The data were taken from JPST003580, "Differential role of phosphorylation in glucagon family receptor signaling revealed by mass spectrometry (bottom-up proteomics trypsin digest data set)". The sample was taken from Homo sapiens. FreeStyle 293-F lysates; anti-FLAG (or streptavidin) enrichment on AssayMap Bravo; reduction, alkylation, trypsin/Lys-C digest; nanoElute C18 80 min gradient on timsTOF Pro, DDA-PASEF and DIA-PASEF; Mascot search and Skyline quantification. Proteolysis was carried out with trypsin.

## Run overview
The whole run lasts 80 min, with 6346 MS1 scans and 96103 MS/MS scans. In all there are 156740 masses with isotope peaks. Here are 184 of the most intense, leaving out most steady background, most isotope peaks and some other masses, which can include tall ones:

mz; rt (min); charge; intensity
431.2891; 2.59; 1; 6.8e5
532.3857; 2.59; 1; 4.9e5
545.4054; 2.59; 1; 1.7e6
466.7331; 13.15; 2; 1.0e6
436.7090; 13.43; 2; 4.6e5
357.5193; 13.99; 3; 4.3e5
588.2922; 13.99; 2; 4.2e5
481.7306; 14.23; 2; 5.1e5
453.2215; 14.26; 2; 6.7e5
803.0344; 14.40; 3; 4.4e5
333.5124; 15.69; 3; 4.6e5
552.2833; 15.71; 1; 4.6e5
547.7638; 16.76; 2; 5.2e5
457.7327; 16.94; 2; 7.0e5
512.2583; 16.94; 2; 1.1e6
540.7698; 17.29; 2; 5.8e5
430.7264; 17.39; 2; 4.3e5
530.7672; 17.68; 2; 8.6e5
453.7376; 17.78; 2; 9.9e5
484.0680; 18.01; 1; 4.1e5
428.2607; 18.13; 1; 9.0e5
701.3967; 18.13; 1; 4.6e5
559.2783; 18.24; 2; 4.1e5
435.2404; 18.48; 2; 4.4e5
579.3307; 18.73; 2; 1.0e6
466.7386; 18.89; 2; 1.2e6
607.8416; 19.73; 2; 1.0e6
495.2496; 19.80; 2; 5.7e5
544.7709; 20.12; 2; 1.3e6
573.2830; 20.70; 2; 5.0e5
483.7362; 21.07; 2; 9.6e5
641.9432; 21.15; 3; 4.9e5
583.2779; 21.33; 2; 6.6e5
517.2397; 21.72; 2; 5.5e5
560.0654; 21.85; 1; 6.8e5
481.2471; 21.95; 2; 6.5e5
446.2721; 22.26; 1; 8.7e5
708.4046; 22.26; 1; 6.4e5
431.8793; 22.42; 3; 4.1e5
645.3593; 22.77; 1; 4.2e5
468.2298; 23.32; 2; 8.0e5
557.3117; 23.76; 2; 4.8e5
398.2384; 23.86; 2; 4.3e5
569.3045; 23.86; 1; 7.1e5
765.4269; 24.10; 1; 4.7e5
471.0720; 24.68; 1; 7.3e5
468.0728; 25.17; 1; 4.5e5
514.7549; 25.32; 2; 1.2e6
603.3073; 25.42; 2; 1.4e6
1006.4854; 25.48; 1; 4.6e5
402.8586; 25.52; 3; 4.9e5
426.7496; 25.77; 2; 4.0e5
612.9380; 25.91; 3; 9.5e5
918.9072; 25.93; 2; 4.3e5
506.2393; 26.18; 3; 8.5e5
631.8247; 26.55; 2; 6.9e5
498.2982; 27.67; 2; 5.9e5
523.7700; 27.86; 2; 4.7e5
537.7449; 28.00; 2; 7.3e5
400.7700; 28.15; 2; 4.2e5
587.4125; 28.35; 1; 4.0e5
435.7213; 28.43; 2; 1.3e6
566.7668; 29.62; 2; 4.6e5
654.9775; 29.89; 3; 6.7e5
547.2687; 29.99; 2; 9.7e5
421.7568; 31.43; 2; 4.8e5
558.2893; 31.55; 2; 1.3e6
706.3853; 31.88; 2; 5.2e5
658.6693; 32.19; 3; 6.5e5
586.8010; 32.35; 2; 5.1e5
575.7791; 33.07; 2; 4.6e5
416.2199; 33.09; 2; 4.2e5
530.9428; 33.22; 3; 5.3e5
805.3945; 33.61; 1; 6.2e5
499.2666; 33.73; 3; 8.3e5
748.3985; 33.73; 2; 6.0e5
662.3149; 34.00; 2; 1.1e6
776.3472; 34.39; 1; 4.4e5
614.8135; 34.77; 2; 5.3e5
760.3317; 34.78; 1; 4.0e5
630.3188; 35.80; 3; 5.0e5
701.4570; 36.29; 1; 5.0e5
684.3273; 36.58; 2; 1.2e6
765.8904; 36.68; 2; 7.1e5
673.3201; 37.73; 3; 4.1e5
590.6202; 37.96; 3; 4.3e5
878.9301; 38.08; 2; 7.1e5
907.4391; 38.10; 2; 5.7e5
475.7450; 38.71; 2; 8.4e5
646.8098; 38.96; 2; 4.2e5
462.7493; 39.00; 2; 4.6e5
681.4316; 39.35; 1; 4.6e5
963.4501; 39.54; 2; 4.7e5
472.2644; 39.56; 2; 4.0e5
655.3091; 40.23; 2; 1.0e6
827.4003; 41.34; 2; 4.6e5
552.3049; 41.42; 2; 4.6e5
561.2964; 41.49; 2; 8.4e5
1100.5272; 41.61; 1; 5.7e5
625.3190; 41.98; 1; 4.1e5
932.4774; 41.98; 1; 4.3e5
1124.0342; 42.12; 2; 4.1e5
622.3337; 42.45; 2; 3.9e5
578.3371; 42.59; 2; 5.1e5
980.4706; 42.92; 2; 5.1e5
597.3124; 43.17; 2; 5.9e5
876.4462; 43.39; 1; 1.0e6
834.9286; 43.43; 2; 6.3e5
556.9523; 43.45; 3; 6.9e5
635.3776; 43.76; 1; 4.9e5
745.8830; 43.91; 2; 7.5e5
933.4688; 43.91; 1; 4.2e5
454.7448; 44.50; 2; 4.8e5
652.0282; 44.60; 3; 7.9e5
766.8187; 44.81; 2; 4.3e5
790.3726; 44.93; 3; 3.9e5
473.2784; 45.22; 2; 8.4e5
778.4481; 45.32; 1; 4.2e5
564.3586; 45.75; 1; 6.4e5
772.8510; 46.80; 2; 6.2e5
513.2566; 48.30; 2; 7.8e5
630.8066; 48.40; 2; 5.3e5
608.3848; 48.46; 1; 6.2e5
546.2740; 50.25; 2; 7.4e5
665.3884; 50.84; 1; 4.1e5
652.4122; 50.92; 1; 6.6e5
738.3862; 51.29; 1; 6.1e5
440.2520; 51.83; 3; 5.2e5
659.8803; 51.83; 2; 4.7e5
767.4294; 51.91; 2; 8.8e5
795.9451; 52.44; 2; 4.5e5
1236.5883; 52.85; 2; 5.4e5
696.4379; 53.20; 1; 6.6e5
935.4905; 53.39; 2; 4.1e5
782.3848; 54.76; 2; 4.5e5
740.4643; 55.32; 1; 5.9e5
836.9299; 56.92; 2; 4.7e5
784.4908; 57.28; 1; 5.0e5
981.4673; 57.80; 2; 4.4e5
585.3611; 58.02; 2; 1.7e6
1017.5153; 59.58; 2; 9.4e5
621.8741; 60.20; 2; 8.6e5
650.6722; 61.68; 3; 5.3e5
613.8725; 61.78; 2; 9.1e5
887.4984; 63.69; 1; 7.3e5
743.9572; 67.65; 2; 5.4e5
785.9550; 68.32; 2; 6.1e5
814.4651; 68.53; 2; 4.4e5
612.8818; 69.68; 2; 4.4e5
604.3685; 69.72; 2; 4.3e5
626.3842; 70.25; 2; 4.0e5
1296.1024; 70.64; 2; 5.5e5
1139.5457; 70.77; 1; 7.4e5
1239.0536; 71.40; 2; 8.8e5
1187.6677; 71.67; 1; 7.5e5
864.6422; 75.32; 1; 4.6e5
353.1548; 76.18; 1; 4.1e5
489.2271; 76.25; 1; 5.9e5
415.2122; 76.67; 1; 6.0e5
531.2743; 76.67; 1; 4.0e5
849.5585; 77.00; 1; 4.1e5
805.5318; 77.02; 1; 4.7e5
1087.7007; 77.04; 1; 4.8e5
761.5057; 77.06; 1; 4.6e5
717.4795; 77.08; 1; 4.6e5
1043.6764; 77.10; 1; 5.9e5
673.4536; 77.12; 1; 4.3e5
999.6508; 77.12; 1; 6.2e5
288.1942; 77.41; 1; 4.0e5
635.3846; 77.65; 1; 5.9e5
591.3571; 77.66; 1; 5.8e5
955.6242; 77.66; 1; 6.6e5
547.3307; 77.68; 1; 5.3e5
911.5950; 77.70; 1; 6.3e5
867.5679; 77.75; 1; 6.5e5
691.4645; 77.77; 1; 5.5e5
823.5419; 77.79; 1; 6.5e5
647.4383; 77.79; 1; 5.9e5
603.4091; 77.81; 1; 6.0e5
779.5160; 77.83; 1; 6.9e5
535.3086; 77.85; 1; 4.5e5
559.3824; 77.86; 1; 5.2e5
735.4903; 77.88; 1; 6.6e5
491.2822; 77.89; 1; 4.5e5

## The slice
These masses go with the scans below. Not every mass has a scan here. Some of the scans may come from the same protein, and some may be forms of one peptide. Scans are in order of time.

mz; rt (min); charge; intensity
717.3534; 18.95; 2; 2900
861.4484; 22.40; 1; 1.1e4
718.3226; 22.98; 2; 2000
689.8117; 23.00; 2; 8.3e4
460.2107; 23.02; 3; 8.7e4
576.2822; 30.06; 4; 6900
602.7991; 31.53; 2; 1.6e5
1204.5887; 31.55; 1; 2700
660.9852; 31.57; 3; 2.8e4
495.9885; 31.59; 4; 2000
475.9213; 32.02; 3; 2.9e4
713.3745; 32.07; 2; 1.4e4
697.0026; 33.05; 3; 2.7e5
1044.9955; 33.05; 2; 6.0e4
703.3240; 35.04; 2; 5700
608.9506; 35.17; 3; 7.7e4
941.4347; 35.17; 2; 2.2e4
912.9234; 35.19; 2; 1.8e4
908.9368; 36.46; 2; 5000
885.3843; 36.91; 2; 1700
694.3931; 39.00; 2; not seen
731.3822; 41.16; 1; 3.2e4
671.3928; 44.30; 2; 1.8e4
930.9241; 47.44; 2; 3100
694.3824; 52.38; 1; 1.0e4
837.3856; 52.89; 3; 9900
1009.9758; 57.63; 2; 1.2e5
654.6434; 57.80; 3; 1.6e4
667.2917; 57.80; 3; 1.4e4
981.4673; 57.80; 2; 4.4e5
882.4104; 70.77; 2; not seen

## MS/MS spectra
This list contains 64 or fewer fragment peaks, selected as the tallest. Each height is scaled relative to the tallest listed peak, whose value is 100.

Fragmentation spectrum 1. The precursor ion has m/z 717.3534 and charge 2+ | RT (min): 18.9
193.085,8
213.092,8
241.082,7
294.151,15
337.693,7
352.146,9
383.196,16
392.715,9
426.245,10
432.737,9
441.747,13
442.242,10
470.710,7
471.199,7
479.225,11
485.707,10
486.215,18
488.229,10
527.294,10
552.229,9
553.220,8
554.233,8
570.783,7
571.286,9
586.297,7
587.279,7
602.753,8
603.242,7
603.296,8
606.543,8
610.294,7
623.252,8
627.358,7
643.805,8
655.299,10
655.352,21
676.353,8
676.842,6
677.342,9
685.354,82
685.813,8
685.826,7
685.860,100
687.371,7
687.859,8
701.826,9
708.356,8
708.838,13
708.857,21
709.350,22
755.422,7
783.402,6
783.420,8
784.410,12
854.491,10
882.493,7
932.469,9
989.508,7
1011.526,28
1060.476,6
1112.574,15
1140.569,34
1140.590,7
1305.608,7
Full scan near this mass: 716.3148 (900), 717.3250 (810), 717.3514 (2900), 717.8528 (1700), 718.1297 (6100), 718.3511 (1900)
Matches:
#1 [Carbamidomethyl]-RALEQQVEEM[Oxidation]K (very weak, 30%)
#2 RALE[Carbamidomethyl]QQVEEM[Oxidation]K (very weak, 10%)
Positional isomers that this scan does not fully resolve.
From: Myosin-9 (MYH9, P35579), if the peptide is right
Annotation under the best match: y2 at 294.151 | b7-18^2 at 432.737 | b7^2 at 441.747 | b4 at 527.294 | y4 at 552.229 | b9^2 at 570.783 | b9^2 M+1 at 571.286 | a5 at 627.358 | b5 at 655.352 | prec-64^2 at 685.354 | prec-64^2 M+1 at 685.860 | prec-18^2 at 708.356 | prec-17^2 at 708.838 | a6 at 755.422 | b6 at 783.402 | a7 at 854.491 | b7 at 882.493 | b8 at 1011.526 | a9 at 1112.574 | b9 at 1140.569

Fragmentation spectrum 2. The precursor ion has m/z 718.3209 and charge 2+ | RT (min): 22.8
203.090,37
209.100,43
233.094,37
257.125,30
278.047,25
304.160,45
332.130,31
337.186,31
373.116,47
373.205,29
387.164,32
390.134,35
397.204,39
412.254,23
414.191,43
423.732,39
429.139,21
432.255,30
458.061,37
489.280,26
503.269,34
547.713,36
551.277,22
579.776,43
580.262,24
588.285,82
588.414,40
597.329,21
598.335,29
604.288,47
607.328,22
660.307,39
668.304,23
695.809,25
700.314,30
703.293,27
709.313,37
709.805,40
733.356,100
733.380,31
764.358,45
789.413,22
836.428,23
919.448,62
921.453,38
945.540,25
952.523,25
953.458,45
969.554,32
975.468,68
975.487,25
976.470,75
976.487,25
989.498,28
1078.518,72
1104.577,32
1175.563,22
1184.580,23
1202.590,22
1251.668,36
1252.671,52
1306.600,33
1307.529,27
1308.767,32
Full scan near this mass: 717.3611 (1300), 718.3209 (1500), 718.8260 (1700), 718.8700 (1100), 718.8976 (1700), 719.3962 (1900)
Matches:
#1 EMEAELEDE[Carbamidomethyl]RK (very weak, 15%)
#2 EMEAE[Carbamidomethyl]LEDERK (very weak, 10%)
#3 EMEAELE[Carbamidomethyl]DERK (very weak, 10%)
#4 EMEAELED[Carbamidomethyl]ERK (very weak, 5%)
Positional isomers that this scan does not fully resolve.
From: Myosin-9 (MYH9, P35579), if the peptide is right
Annotation under the best match: a2 at 233.094 | int(MEA) at 332.130 | b3 at 390.134 | y3 at 489.280 | y9-17^2 at 579.776 | y9^2 at 588.285 | b6 at 703.293 | prec-18^2 at 709.313 | prec-17^2 at 709.805 | y5 at 733.356 | y7 at 975.468 | y7 M+1 at 976.470 | y9 at 1175.563 | y10 at 1306.600

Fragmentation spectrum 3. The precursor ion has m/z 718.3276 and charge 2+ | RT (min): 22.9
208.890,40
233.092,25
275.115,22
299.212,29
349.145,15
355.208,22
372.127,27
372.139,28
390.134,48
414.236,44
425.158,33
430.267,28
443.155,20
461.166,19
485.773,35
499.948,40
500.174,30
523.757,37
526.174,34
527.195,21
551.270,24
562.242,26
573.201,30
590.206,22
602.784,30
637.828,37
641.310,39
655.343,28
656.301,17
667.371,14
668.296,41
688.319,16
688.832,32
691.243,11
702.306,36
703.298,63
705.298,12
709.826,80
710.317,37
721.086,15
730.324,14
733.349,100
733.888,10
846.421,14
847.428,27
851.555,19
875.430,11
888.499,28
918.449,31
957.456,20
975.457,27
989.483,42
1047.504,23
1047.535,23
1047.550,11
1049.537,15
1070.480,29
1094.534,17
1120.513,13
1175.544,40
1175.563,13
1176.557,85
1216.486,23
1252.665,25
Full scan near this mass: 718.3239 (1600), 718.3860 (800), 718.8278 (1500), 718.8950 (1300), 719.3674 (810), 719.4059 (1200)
Matches:
#1 EMEAELE[Carbamidomethyl]DERK (very weak, 20%)
#2 EMEAELEDE[Carbamidomethyl]RK (very weak, 15%)
#3 EMEAELED[Carbamidomethyl]ERK (very weak, 15%)
Positional isomers that this scan does not fully resolve.
From: Myosin-9 (MYH9, P35579), if the peptide is right
Annotation under the best match: a2 at 233.092 | b3-18 at 372.127 | b3 at 390.134 | y3-18 at 414.236 | b4-18 at 443.155 | b4 at 461.166 | y8^2 at 523.757 | b5 at 590.206 | b6 at 703.298 | y5 at 733.349 | y6 at 846.421 | y7-18 at 957.456 | y7 at 975.457 | y9 at 1175.563

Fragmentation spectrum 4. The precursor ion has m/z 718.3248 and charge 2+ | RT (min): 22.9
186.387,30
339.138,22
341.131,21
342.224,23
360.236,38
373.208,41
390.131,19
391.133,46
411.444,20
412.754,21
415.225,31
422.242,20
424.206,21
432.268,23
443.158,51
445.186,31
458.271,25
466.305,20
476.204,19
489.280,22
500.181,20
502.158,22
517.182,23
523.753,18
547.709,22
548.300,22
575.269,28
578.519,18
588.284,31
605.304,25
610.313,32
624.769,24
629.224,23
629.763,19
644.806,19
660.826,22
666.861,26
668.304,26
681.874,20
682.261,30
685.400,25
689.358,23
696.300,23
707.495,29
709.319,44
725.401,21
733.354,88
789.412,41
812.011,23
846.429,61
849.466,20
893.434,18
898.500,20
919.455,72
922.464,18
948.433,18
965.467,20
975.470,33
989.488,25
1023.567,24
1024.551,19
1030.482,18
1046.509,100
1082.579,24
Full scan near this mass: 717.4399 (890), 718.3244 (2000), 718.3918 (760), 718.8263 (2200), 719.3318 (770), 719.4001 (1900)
Matches:
#1 EMEAELEDE[Carbamidomethyl]RK (weak, 50%)
#2 EMEAELEDERK[Carbamidomethyl] (very weak, 10%)
Positional isomers that this scan does not fully resolve.
From: Myosin-9 (MYH9, P35579), if the peptide is right
Annotation under the best match: b3 at 390.131 | b4-18 at 443.158 | y3 at 489.280 | y8^2 at 523.753 | y9^2 at 588.284 | y10-18^2 at 644.806 | prec-18^2 at 709.319 | y5 at 733.354 | y6 at 846.429 | y7 at 975.470 | y8 at 1046.509

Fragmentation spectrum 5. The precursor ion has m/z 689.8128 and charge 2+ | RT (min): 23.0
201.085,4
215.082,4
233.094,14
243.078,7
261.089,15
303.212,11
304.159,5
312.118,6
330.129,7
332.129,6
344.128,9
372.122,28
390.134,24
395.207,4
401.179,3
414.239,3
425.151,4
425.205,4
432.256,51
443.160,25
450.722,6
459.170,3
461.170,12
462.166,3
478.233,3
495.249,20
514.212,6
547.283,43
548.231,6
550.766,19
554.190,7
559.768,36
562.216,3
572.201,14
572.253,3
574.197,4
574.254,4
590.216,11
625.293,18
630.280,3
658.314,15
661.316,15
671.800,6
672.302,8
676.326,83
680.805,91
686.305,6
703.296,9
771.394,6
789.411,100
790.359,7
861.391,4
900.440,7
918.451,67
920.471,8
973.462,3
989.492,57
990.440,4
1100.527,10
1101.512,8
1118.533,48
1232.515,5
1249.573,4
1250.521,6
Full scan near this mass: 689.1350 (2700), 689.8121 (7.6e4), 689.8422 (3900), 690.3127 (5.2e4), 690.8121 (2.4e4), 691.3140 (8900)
Matches:
#1 EMEAELEDERK (very strong, 99%)
From: Myosin-9 (MYH9, P35579)
Annotation: int(EA) at 201.085 | a2 at 233.094 | b2-18 at 243.078 | b2 at 261.089 | y2 at 303.212 | int(EAE-18) at 312.118 | int(EAE) at 330.129 | int(MEA) at 332.129 | b3-18 at 372.122 | b3 at 390.134 | y6^2 at 395.207 | int(DER) at 401.179 | y3 at 432.256 | b4-18 at 443.160 | y7-18^2 at 450.722 | b4 at 461.170 | y8^2 at 495.249 | y4 at 547.283 | y9-18^2 at 550.766 | y9^2 at 559.768 | a5 at 562.216 | b5-18 at 572.201 | b5 at 590.216 | y10^2 at 625.293 | y5-18 at 658.314 | y5 at 676.326 | prec-18^2 at 680.805 | b6 at 703.296 | y6-18 at 771.394 | y6 at 789.411 | y7-18 at 900.440 | y7 at 918.451 | y8 at 989.492 | y9-18 at 1100.527 | y9-17 at 1101.512 | y9 at 1118.533 | b10 at 1232.515 | y10 at 1249.573

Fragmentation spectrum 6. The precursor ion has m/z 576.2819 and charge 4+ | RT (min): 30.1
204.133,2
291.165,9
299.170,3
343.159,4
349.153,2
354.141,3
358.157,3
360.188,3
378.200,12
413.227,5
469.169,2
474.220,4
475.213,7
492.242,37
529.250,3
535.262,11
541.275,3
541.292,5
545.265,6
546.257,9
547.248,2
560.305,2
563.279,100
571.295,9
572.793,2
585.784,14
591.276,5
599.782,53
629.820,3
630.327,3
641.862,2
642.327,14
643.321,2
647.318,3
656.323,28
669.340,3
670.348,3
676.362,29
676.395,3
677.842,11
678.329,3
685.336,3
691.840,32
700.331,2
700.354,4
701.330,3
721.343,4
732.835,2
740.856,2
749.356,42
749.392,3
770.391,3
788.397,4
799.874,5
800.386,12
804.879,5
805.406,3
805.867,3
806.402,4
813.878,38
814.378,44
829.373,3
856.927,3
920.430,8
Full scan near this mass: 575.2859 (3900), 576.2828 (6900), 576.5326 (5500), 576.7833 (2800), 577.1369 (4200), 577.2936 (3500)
Matches:
#1 [Carbamidomethyl]-RQAQQERDELADEIANSSGK (moderate, 65%)
From: Myosin-9 (MYH9, P35579), if the peptide is right
Annotation: y2 at 204.133 | y3 at 291.165 | int(IAN) at 299.170 | y4-18 at 360.188 | y4 at 378.200 | b3 at 413.227 | y5-17 at 475.213 | y5 at 492.242 | b8^2 at 535.262 | b4 at 541.292 | y15^3 at 545.265 | y6-17 at 546.257 | y6 at 563.279 | b9-17^2 at 591.276 | b9^2 at 599.782 | b10-18^2 at 647.318 | b10^2 at 656.323 | b5 at 669.340 | y7 at 676.362 | b11^2 at 691.840 | b18^3 at 700.331 | b12^2 at 749.356 | b13-18^2 at 804.879 | y8 at 805.406 | b13^2 at 813.878 | b13^2 M+1 at 814.378 | y9 at 920.430

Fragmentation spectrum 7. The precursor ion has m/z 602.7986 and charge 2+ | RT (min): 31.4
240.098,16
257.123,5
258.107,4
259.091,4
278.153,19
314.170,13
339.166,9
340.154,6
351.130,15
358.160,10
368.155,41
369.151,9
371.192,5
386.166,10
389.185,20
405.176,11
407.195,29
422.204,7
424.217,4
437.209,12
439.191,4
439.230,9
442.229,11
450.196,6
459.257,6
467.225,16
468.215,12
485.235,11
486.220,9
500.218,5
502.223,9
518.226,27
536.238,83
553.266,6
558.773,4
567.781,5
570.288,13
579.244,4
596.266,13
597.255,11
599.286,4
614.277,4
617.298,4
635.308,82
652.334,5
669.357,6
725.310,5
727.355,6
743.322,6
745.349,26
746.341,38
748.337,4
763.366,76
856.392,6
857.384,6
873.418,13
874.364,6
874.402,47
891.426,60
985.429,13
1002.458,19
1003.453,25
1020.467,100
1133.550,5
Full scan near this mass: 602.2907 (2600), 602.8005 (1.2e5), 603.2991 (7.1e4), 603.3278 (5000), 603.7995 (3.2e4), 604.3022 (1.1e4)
Matches:
#1 ALEQQVEEMK (very strong, 99%)
From: Myosin-9 (MYH9, P35579)
Annotation: int(EQ-18) at 240.098 | int(QQ) at 257.123 | int(EQ) at 258.107 | int(EE) at 259.091 | y2 at 278.153 | b3 at 314.170 | int(VEE) at 358.160 | int(EQQ-18) at 368.155 | int(LEQ) at 371.192 | int(EQQ) at 386.166 | y3-18 at 389.185 | y3 at 407.195 | b4-18 at 424.217 | y7-18^2 at 437.209 | b4 at 442.229 | int(EQQV) at 485.235 | int(QVEE) at 486.220 | y8-17^2 at 502.223 | y4-18 at 518.226 | y4 at 536.238 | b5-17 at 553.266 | b5 at 570.288 | y5-18 at 617.298 | y5 at 635.308 | b6-17 at 652.334 | b6 at 669.357 | y6-18 at 745.349 | y6-17 at 746.341 | y6 at 763.366 | y7-18 at 873.418 | y7-17 at 874.402 | y7 at 891.426 | y8-18 at 1002.458 | y8 at 1020.467 | y9 at 1133.550

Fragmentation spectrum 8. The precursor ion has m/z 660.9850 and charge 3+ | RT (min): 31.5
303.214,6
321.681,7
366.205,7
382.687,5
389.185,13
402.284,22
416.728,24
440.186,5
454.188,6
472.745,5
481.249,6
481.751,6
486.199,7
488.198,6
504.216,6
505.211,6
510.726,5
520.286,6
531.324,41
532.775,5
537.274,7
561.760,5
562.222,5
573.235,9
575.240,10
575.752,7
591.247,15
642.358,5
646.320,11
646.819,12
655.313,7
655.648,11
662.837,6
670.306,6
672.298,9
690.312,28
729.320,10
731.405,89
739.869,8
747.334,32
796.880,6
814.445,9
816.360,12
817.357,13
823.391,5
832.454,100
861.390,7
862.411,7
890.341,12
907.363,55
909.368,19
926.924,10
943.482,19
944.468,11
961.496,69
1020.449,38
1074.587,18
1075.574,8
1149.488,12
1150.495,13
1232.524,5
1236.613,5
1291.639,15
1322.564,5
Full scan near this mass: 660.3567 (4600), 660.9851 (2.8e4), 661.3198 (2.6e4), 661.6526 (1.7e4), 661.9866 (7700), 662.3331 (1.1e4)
Matches:
#1 KMEDSVGC[Carbamidomethyl]LETAEEVKR (very strong, 99%)
From: Myosin-9 (MYH9, P35579)
Annotation: y2 at 303.214 | y5-18^2 at 321.681 | y6^2 at 366.205 | b3 at 389.185 | y3 at 402.284 | y7^2 at 416.728 | b8^2 at 454.188 | y8-17^2 at 472.745 | y8^2 at 481.249 | y8^2 M+1 at 481.751 | b4-18 at 486.199 | b4 at 504.216 | b9^2 at 510.726 | y4 at 531.324 | b5-18 at 573.235 | b10^2 at 575.240 | b5 at 591.247 | y5-18 at 642.358 | y11^2 at 646.320 | y11^2 M+1 at 646.819 | prec-17^3 at 655.313 | prec-17^3 M+1 at 655.648 | b6-18 at 672.298 | b6 at 690.312 | b7-18 at 729.320 | y6 at 731.405 | b7 at 747.334 | y14^2 at 796.880 | y7-18 at 814.445 | y7 at 832.454 | y15^2 at 861.390 | b8-17 at 890.341 | b8 at 907.363 | y16^2 at 926.924 | y8-18 at 943.482 | y8-17 at 944.468 | y8 at 961.496 | b9 at 1020.449 | y9 at 1074.587 | b10 at 1149.488 | b10 M+1 at 1150.495 | b11-18 at 1232.524 | y11 at 1291.639

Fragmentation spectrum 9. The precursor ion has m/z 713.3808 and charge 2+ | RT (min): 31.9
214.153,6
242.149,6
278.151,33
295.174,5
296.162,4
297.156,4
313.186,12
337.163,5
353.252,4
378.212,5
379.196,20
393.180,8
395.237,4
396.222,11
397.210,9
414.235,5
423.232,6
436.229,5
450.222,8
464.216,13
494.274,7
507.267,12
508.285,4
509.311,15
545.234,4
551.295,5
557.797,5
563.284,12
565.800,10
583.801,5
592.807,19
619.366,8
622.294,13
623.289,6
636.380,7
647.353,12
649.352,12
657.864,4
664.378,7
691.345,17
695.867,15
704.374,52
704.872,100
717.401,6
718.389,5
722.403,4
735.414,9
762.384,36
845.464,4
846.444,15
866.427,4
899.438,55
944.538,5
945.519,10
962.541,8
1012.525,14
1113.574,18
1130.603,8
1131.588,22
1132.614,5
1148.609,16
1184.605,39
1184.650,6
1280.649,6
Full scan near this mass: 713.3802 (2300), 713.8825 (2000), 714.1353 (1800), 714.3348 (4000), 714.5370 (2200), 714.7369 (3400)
Matches:
#1 QIATLHAQVADMK (very strong, 99%)
From: Myosin-9 (MYH9, P35579)
Annotation: a2 at 214.153 | b2 at 242.149 | y2 at 278.151 | b3-18 at 295.174 | b3-17 at 296.162 | b3 at 313.186 | int(HAQ) at 337.163 | y3 at 393.180 | b4-18 at 396.222 | b4-17 at 397.210 | b4 at 414.235 | b8-18^2 at 423.232 | int(HAQV) at 436.229 | y8^2 at 450.222 | y4 at 464.216 | b10-18^2 at 508.285 | b5-18 at 509.311 | y5 at 563.284 | b11-18^2 at 565.800 | y11-18^2 at 583.801 | y11^2 at 592.807 | a6 at 636.380 | b6-17 at 647.353 | y12^2 at 649.352 | b6 at 664.378 | y6 at 691.345 | prec-18^2 at 704.374 | prec-17^2 at 704.872 | b7-18 at 717.401 | b7-17 at 718.389 | b7 at 735.414 | y7 at 762.384 | b8-18 at 845.464 | b8-17 at 846.444 | y8 at 899.438 | b9-18 at 944.538 | b9-17 at 945.519 | b9 at 962.541 | y9 at 1012.525 | y10 at 1113.574 | b11-18 at 1130.603 | b11-17 at 1131.588 | b11 at 1148.609 | y11 at 1184.605 | y12-17 at 1280.649

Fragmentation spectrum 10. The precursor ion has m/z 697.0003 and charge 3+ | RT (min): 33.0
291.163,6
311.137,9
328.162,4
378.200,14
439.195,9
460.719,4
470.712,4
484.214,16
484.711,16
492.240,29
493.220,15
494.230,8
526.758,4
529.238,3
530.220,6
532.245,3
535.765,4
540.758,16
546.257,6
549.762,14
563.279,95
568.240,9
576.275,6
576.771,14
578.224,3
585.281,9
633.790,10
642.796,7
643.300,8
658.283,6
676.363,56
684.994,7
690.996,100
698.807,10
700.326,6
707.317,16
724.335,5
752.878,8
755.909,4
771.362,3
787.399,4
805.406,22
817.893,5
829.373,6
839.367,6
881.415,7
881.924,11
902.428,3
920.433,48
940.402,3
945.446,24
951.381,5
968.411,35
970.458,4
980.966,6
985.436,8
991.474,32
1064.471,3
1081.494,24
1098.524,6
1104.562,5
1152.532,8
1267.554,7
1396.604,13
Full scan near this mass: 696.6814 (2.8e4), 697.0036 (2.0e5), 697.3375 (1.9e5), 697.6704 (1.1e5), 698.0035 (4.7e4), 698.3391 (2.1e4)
Matches:
#1 QAQQERDELADEIANSSGK (very strong, 99%)
From: Myosin-9 (MYH9, P35579)
Annotation: b3-17 at 311.137 | b3 at 328.162 | y4 at 378.200 | b4-17 at 439.195 | y9^2 at 460.719 | b8-18^2 at 484.214 | b8-17^2 at 484.711 | y5 at 492.240 | b8^2 at 493.220 | int(QERD) at 529.238 | int(ERDE) at 530.220 | b9-18^2 at 540.758 | y6-17 at 546.257 | b9^2 at 549.762 | y6 at 563.279 | b5-17 at 568.240 | b10-18^2 at 576.275 | b10-17^2 at 576.771 | b10^2 at 585.281 | b11-18^2 at 633.790 | b11^2 at 642.796 | b11^2 M+1 at 643.300 | y7 at 676.363 | prec-18^3 at 690.996 | b12-17^2 at 698.807 | b12^2 at 707.317 | b6-17 at 724.335 | y8-18 at 787.399 | y8 at 805.406 | b7-17 at 839.367 | y16^2 at 881.415 | y16^2 M+1 at 881.924 | y9-18 at 902.428 | y9 at 920.433 | y17^2 at 945.446 | b8-17 at 968.411 | y18^2 at 980.966 | b8 at 985.436 | y10 at 991.474 | b9-17 at 1081.494 | b9 at 1098.524 | y11 at 1104.562 | b10-17 at 1152.532 | b11-17 at 1267.554 | b12-17 at 1396.604

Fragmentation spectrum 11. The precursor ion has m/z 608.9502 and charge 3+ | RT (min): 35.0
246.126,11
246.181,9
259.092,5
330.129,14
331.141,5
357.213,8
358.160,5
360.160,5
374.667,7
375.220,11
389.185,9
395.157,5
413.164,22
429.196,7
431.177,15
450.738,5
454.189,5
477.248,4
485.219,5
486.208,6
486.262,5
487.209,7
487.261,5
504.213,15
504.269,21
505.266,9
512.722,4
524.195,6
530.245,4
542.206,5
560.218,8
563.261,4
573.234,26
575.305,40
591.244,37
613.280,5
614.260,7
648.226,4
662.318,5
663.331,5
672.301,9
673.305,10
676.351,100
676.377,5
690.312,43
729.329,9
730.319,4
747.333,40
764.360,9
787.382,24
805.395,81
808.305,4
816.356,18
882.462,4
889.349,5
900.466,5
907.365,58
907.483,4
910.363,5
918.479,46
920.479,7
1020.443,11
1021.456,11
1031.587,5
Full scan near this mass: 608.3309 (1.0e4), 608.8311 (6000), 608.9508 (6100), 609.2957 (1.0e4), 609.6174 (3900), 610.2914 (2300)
Against scan 8, the neutral mass is about 156.10 Da lighter. Shared peaks include scan 8's b3, b4, b5, b6, b7, b8, b8^2 and b9. Shifted by that mass: that scan's y3 to 246.181 (y2 here), y4 to 375.220 (y3 here), y6 to 575.305 (y5 here), y7 to 676.351 (y6 here), y8 to 805.395 (y7 here).
Matches:
#1 KMEDSVGC[Carbamidomethyl]LETAEEVK (very strong, 99%)
From: Myosin-9 (MYH9, P35579)
Annotation: y2 at 246.181 | int(EE) at 259.092 | int(AEE) at 330.129 | int(GC[Carbamidomethyl]L) at 331.141 | y3-18 at 357.213 | int(EEV) at 358.160 | y3 at 375.220 | b3 at 389.185 | int(AEEV) at 429.196 | int(EDSV) at 431.177 | y8-18^2 at 450.738 | b8^2 at 454.189 | b4-18 at 486.208 | y4-18 at 486.262 | b4 at 504.213 | y4 at 504.269 | b5-18 at 573.234 | y5 at 575.305 | b5 at 591.244 | a6 at 662.318 | b6-18 at 672.301 | y6 at 676.351 | b6 at 690.312 | b7-18 at 729.329 | b7 at 747.333 | y7-18 at 787.382 | y7 at 805.395 | b8-18 at 889.349 | y8-18 at 900.466 | b8 at 907.365 | y8 at 918.479 | b9 at 1020.443 | b9 M+1 at 1021.456

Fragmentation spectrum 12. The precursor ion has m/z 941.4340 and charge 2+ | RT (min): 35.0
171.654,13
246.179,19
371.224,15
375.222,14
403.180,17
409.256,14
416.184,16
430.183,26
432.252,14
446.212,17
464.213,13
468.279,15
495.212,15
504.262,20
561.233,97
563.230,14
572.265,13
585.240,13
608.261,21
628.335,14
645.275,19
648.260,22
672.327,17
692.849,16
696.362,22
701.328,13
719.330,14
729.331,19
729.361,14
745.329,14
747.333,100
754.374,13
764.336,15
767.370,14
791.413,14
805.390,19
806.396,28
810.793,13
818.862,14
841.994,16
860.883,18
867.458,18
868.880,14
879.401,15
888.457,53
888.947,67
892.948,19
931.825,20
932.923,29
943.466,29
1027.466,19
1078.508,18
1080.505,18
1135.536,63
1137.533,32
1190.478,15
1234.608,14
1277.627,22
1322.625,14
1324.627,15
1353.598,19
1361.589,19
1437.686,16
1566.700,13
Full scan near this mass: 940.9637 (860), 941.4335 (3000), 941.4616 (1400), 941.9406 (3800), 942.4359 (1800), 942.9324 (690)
Compared with scan 11, the neutral mass is about 57.02 Da heavier. Recurring here: scan 11's y2, y3, y4 and y7. Moved by the same mass: that scan's b3 to 446.212, b4 to 561.233, b5 to 648.260, b6 to 747.333.
Matches:
#1 [Carbamidomethyl]-KMEDSVGC[Carbamidomethyl]LETAEEVK (moderate, 75%)
From: Myosin-9 (MYH9, P35579), if the peptide is right
Annotation: y2 at 246.179 | y3 at 375.222 | b3 at 446.212 | y4 at 504.262 | b4 at 561.233 | b11-18^2 at 645.275 | b5 at 648.260 | b6-18 at 729.331 | b13-18^2 at 745.329 | b6 at 747.333 | y7 at 805.390 | prec-17^2 at 932.923 | y9 at 1078.508 | y10 at 1135.536 | y11 at 1234.608 | b12-17 at 1361.589

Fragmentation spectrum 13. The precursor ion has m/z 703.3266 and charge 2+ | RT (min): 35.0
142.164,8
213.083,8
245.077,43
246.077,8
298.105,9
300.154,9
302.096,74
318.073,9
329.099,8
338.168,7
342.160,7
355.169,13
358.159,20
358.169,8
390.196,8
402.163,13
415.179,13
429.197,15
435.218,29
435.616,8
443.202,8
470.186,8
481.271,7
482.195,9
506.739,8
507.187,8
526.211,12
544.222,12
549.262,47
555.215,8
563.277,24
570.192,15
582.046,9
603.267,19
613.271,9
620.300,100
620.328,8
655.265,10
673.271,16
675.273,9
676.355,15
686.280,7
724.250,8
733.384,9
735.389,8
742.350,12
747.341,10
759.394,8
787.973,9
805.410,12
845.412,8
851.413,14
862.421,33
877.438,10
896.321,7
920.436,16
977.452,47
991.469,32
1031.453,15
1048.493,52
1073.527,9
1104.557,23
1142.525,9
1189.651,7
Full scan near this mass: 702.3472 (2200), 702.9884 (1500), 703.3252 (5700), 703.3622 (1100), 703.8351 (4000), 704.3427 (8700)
Matches: no confident match

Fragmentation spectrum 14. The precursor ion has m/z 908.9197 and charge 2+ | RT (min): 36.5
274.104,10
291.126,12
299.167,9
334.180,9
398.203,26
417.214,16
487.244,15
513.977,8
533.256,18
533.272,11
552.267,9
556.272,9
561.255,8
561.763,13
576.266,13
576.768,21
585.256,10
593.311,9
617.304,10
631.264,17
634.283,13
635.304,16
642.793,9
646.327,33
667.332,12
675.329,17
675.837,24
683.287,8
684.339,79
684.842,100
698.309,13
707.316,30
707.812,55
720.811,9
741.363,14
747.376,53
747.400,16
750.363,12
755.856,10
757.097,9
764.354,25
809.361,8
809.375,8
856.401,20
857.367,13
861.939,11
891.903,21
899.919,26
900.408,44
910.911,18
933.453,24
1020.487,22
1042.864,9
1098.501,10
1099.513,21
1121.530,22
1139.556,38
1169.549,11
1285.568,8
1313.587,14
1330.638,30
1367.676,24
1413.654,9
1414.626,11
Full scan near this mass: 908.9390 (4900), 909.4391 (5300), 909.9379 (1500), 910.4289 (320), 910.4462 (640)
Relative to scan 10, the neutral mass is about 272.15 Da lighter. The peaks in common include scan 10's b9, b11^2 and b12^2. Moved by the same mass, divided by the ion's charge: that scan's y6 to 291.126 (y3 here), y8 to 533.256 (y5 here), y17^2 to 809.375 (y14^2 here).
Matches:
#1 QAQQERDELADEIANS (very strong, 99%)
From: Myosin-9 (MYH9, P35579)
Annotation: y3-17 at 274.104 | y3 at 291.126 | y5 at 533.256 | b10-18^2 at 576.266 | b10-17^2 at 576.768 | b5 at 585.256 | y6-17 at 631.264 | b11-17^2 at 634.283 | b11^2 at 642.793 | b12-18^2 at 698.309 | b12^2 at 707.316 | b6 at 741.363 | y14^2 at 809.375 | b7 at 856.401 | prec-18^2 at 899.919 | prec-17^2 at 900.408 | b9 at 1098.501 | b10 at 1169.549

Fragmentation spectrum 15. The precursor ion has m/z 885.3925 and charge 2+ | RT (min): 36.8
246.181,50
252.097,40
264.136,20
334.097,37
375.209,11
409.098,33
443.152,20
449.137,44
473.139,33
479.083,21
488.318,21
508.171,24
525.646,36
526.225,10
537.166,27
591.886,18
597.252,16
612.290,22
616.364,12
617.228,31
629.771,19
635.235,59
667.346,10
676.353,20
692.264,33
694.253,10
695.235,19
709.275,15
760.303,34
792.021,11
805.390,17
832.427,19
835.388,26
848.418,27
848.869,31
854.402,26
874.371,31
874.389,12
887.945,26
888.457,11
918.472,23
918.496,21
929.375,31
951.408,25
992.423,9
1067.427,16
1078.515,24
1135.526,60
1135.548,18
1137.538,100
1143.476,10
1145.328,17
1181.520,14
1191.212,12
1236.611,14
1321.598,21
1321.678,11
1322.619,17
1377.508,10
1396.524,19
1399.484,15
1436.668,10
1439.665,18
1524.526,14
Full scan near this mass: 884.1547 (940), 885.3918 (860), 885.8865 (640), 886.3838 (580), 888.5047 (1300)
Matches:
#1 [Carbamidomethyl]-M[Oxidation]EDSVGC[Carbamidomethyl]LETAEEVK (very weak, 35%)
From: Myosin-9 (MYH9, P35579), if the peptide is right
Annotation: y2 at 246.181 | b3 at 449.137 | b5-18 at 617.228 | b5 at 635.235 | y6 at 676.353 | b6 at 692.264 | y7 at 805.390 | y8 at 918.472 | y9 at 1078.515 | y10 at 1135.526 | b12-18 at 1377.508 | y13 at 1436.668

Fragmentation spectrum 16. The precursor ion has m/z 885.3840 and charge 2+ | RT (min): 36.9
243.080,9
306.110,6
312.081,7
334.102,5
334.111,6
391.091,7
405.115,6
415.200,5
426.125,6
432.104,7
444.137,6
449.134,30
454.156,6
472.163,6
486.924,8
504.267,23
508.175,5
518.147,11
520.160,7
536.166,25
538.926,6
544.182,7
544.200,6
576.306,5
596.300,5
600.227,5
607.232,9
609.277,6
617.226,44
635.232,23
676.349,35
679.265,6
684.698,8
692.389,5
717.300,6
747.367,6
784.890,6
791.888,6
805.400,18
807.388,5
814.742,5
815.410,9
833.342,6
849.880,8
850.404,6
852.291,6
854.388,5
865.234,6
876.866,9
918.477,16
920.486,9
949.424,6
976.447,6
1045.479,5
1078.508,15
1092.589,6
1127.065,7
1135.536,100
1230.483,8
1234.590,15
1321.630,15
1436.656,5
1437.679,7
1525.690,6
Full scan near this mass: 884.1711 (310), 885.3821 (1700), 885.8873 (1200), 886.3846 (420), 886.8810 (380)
Compared with scan 11, this peptide measures about 55.08 Da lighter. Recurring here: scan 11's y4, y6, y7 and y8. Moved by the same mass: that scan's b3 to 334.111 (b2 here), b4 to 449.134 (b3 here), b5 to 536.166 (b4 here), b6 to 635.232 (b5 here), b8 to 852.291 (b7 here).
Matches:
#1 [Carbamidomethyl]-M[Oxidation]EDSVGC[Carbamidomethyl]LETAEEVK (moderate, 70%)
From: Myosin-9 (MYH9, P35579), if the peptide is right
Annotation: a2 at 306.110 | b2 at 334.111 | b3 at 449.134 | y4 at 504.267 | a4 at 508.175 | b4-18 at 518.147 | b4 at 536.166 | b5-18 at 617.226 | b5 at 635.232 | y6 at 676.349 | y7 at 805.400 | b7 at 852.291 | prec-17^2 at 876.866 | y8 at 918.477 | y9 at 1078.508 | y10 at 1135.536 | y11 at 1234.590 | y12 at 1321.630 | y13 at 1436.656

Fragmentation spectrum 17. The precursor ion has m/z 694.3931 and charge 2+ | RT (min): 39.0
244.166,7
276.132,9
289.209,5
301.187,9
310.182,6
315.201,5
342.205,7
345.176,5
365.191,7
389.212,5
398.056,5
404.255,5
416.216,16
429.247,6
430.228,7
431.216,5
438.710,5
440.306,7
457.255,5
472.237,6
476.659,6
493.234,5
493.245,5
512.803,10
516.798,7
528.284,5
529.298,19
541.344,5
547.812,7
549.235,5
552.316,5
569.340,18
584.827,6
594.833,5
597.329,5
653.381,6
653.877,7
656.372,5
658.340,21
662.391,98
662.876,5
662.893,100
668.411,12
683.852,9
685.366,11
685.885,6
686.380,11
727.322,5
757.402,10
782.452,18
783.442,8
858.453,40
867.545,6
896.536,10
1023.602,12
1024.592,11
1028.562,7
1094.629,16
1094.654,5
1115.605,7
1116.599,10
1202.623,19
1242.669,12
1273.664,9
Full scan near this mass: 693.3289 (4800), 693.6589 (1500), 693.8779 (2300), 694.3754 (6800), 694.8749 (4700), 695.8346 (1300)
Matches:
#1 [Carbamidomethyl]-LRLEVNLQAM[Oxidation]K (weak, 60%)
From: Myosin-9 (MYH9, P35579), if the peptide is right
Annotation: y3-64 at 301.187 | b2-17 at 310.182 | y3 at 365.191 | y4-64 at 429.247 | b3 at 440.306 | y4 at 493.245 | a4 at 541.344 | b9^2 at 547.812 | b4-17 at 552.316 | b4 at 569.340 | y6-64 at 656.372 | prec-64^2 at 662.391 | prec-64^2 M+1 at 662.893 | b5 at 668.411 | prec-17^2 at 685.885 | b6 at 782.452 | b8 at 1023.602 | b9 at 1094.629

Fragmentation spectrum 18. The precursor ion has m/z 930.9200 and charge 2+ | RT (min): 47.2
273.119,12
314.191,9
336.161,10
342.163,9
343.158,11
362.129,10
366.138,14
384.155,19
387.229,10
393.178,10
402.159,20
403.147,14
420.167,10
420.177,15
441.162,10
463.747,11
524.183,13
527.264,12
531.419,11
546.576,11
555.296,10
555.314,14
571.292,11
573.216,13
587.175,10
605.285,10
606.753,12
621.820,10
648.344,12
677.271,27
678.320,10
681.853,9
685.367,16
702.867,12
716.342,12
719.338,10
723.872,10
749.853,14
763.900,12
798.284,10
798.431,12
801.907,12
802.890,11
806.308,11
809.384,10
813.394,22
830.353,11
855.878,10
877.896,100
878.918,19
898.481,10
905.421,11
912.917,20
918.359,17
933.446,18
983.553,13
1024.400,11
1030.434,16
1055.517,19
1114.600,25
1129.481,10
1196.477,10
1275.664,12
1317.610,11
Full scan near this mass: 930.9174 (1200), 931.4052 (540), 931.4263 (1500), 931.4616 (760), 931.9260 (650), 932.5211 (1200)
Matches:
#1 IAQLEEELEEEQGNTE (strong, 85%)
From: Myosin-9 (MYH9, P35579)
Annotation: y4-18 at 402.159 | y4-17 at 403.147 | y4 at 420.177 | b5 at 555.314 | y6 at 677.271 | y7 at 806.308 | b7 at 813.394 | y9-18 at 1030.434 | b9 at 1055.517

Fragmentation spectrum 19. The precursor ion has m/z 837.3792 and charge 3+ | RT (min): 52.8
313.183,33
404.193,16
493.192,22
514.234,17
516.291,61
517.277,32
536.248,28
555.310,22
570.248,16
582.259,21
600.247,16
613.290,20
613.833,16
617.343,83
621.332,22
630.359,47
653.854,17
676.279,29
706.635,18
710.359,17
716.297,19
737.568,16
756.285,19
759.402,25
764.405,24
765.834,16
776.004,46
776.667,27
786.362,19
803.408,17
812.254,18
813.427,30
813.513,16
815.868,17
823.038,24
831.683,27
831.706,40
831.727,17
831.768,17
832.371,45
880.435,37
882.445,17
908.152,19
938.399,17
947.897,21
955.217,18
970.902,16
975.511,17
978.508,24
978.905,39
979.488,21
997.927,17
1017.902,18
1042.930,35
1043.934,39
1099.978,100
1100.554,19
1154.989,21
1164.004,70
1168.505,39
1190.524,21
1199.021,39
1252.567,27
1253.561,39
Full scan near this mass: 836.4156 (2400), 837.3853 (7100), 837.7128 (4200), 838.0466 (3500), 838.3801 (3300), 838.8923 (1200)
Matches:
#1 IAQLEEELEEEQGNTELINDR plus a calcium ion in place of two protons (+37.947 Da), site not determined (weak, 40%)
From: Myosin-9 (MYH9, P35579), if the peptide is right
Annotation: b3 at 313.183 | y3 at 404.193 | y4 at 517.277 | b5 at 555.310 | y5 at 630.359 | y6 at 759.402 | y19^3 at 776.004 | prec-17^3 at 831.706 | y17^2 at 1042.930 | y19-17^2 at 1154.989 | y20-17^2 at 1190.524 | y20^2 at 1199.021

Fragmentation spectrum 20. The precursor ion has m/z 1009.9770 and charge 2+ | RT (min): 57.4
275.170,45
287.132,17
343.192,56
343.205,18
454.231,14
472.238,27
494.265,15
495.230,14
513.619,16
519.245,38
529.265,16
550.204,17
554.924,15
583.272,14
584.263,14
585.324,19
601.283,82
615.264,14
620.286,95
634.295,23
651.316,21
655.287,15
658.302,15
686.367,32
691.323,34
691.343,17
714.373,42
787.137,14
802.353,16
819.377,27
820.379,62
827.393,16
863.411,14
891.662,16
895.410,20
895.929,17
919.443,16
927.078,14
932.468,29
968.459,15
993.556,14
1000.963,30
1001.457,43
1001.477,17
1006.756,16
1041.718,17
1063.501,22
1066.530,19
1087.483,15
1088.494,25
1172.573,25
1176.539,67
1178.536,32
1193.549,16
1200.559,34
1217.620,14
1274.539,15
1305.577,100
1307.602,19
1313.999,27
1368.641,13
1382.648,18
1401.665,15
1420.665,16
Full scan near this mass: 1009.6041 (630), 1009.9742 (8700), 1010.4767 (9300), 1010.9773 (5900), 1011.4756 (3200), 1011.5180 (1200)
Matches:
#1 TQLEELEDELQATE[Carbamidomethyl]DAK (very weak, 35%)
#2 TQLEELEDELQATED[Carbamidomethyl]AK (very weak, 25%)
#3 TQLEELEDELQATEDAK[Carbamidomethyl] (very weak, 10%)
Positional isomers that this scan does not fully resolve.
From: Myosin-9 (MYH9, P35579) (or a close relative), if the peptide is right
Annotation under the best match: b3 at 343.192 | b4-18 at 454.231 | b4 at 472.238 | y4 at 519.245 | b5-18 at 583.272 | b5-17 at 584.263 | b5 at 601.283 | y5 at 620.286 | a6 at 686.367 | y6 at 691.323 | b6 at 714.373 | y7-17 at 802.353 | y7 at 819.377 | y15^2 at 895.410 | y8 at 932.468 | prec-18^2 at 1000.963 | prec-17^2 at 1001.457 | b9 at 1087.483 | y10 at 1176.539 | b10 at 1200.559 | y11 at 1305.577 | b12-17 at 1382.648 | y12-17 at 1401.665

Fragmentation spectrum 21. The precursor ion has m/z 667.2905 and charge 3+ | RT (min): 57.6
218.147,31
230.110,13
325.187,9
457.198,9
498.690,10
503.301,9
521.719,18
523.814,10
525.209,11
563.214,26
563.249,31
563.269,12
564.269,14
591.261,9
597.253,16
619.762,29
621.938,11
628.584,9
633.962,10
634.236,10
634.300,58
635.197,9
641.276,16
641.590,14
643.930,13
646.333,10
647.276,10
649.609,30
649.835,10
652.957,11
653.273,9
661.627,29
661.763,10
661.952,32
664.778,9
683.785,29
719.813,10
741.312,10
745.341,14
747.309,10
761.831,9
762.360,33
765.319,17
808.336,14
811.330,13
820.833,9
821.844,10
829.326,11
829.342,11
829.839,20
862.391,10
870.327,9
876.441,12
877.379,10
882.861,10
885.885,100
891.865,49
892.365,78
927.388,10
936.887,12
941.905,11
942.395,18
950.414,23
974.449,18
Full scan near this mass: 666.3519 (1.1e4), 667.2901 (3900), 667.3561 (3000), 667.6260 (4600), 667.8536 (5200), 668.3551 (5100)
Matches: unknown

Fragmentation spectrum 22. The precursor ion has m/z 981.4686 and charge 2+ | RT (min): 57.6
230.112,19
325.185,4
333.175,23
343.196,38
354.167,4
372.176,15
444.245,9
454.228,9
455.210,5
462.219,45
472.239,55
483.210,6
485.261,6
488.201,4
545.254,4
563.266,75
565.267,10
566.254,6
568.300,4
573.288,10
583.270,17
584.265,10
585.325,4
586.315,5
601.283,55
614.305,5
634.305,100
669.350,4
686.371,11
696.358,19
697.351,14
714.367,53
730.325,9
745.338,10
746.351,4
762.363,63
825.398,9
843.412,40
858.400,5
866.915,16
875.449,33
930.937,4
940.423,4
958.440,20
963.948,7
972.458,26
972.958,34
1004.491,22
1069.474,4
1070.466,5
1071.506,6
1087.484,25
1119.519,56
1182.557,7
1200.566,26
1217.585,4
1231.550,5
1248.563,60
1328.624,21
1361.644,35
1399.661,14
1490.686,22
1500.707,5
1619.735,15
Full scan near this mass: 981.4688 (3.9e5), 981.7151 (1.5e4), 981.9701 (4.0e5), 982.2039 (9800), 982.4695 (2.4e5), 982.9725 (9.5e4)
Matches:
#1 TQLEELEDELQATEDAK (very strong, 99%)
From: Myosin-9 (MYH9, P35579) (or a close relative)
Annotation: b2 at 230.112 | b3-18 at 325.185 | y3 at 333.175 | b3 at 343.196 | int(LEE-18) at 354.167 | int(LEE) at 372.176 | a4 at 444.245 | b4-18 at 454.228 | b4-17 at 455.210 | y4 at 462.219 | b4 at 472.239 | int(LEEL) at 485.261 | y5-18 at 545.254 | y5 at 563.266 | a5 at 573.288 | b5-18 at 583.270 | b5-17 at 584.265 | b5 at 601.283 | y6 at 634.305 | a6 at 686.371 | b6-18 at 696.358 | b6 at 714.367 | y7-17 at 745.338 | y7 at 762.363 | b7-18 at 825.398 | b7 at 843.412 | y15-17^2 at 858.400 | y15^2 at 866.915 | y8 at 875.449 | y16^2 at 930.937 | b8-18 at 940.423 | b8 at 958.440 | prec-18^2 at 972.458 | prec-17^2 at 972.958 | y9 at 1004.491 | b9-18 at 1069.474 | b9-17 at 1070.466 | b9 at 1087.484 | y10 at 1119.519 | b10-18 at 1182.557 | b10 at 1200.566 | y11 at 1248.563 | b11 at 1328.624 | y12 at 1361.644 | b12 at 1399.661 | y13 at 1490.686 | b13 at 1500.707 | y14 at 1619.735

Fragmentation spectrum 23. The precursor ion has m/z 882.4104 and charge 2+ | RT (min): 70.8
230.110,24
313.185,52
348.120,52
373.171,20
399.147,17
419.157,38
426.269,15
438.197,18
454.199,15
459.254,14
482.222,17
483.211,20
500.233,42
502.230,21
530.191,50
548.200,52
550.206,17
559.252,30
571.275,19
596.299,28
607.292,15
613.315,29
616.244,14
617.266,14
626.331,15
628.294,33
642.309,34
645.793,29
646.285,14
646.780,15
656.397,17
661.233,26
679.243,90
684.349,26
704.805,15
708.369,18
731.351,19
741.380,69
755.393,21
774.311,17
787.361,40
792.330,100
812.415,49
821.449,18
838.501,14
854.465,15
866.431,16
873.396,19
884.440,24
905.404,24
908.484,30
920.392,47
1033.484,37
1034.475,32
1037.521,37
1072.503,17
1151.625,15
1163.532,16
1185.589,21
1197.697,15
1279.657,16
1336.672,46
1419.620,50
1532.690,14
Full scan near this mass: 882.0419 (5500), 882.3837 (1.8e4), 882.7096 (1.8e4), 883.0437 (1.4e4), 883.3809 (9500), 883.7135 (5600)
Matches:
#1 SMEAEMIQLQEELAAA (very strong, 99%)
From: Myosin-9 (MYH9, P35579)
Annotation: b3 at 348.120 | b4 at 419.157 | int(LQEE) at 500.233 | int(EMIQ) at 502.230 | b5-18 at 530.191 | b5 at 548.200 | b6-18 at 661.233 | b6 at 679.243 | y7 at 731.351 | b7-18 at 774.311 | b7 at 792.330 | prec-18^2 at 873.396 | b8 at 920.392 | b9 at 1033.484 | b12 at 1419.620 | b13 at 1532.690

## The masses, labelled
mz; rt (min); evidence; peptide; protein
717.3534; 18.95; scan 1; [Carbamidomethyl]-RALEQQVEEM[Oxidation]K (only a guess); MYH9, if the peptide is right
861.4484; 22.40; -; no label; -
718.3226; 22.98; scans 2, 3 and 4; EMEAELEDE[Carbamidomethyl]RK (uncertain); MYH9, if the peptide is right
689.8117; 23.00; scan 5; EMEAELEDERK; MYH9
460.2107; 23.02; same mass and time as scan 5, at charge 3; EMEAELEDERK; MYH9
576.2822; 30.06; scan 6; [Carbamidomethyl]-RQAQQERDELADEIANSSGK (uncertain); MYH9, if the peptide is right
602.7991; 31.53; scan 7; ALEQQVEEMK; MYH9
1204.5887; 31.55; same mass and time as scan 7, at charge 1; ALEQQVEEMK; MYH9
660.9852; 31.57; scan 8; KMEDSVGC[Carbamidomethyl]LETAEEVKR; MYH9
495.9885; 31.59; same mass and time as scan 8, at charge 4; KMEDSVGC[Carbamidomethyl]LETAEEVKR; MYH9
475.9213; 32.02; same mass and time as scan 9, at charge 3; QIATLHAQVADMK; MYH9
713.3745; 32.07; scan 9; QIATLHAQVADMK; MYH9
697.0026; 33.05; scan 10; QAQQERDELADEIANSSGK; MYH9
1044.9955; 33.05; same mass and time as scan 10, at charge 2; QAQQERDELADEIANSSGK; MYH9
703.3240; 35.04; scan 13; no label; -
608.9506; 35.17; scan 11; KMEDSVGC[Carbamidomethyl]LETAEEVK; MYH9
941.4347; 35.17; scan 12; [Carbamidomethyl]-KMEDSVGC[Carbamidomethyl]LETAEEVK (uncertain); MYH9, if the peptide is right
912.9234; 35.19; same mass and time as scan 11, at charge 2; KMEDSVGC[Carbamidomethyl]LETAEEVK; MYH9
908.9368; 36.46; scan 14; QAQQERDELADEIANS; MYH9
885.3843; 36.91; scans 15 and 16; [Carbamidomethyl]-M[Oxidation]EDSVGC[Carbamidomethyl]LETAEEVK (uncertain); MYH9, if the peptide is right
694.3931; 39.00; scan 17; [Carbamidomethyl]-LRLEVNLQAM[Oxidation]K (uncertain); MYH9, if the peptide is right
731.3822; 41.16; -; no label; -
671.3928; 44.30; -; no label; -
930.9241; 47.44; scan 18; IAQLEEELEEEQGNTE; MYH9
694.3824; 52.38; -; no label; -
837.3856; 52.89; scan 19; IAQLEEELEEEQGNTELINDR with a calcium ion in place of two protons (+37.947 Da) (unlocalised) (only a guess); MYH9, if the peptide is right
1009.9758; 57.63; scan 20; TQLEELEDELQATE[Carbamidomethyl]DAK (only a guess); MYH9 (or a close relative), if the peptide is right
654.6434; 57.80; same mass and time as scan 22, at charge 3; TQLEELEDELQATEDAK; MYH9 (or a close relative)
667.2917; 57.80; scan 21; no label; -
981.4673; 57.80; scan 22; TQLEELEDELQATEDAK; MYH9 (or a close relative)
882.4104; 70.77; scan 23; SMEAEMIQLQEELAAA; MYH9

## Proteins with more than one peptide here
- Scans 5, 7, 8, 9, 10, 11, 14, 18, 22 and 23: 10 peptides of Myosin-9 (MYH9, P35579). These scans cover residues 1358-1370, 1372-1388, 1529-1555, 1593-1603, 1677-1692, 1698-1716 and 1731-1746 of its 1960 residues. 1 of the peptides could also come from a close relative. Scans 1, 2, 3, 4, 6, 12, 15, 16, 17, 19 and 20 may belong here too.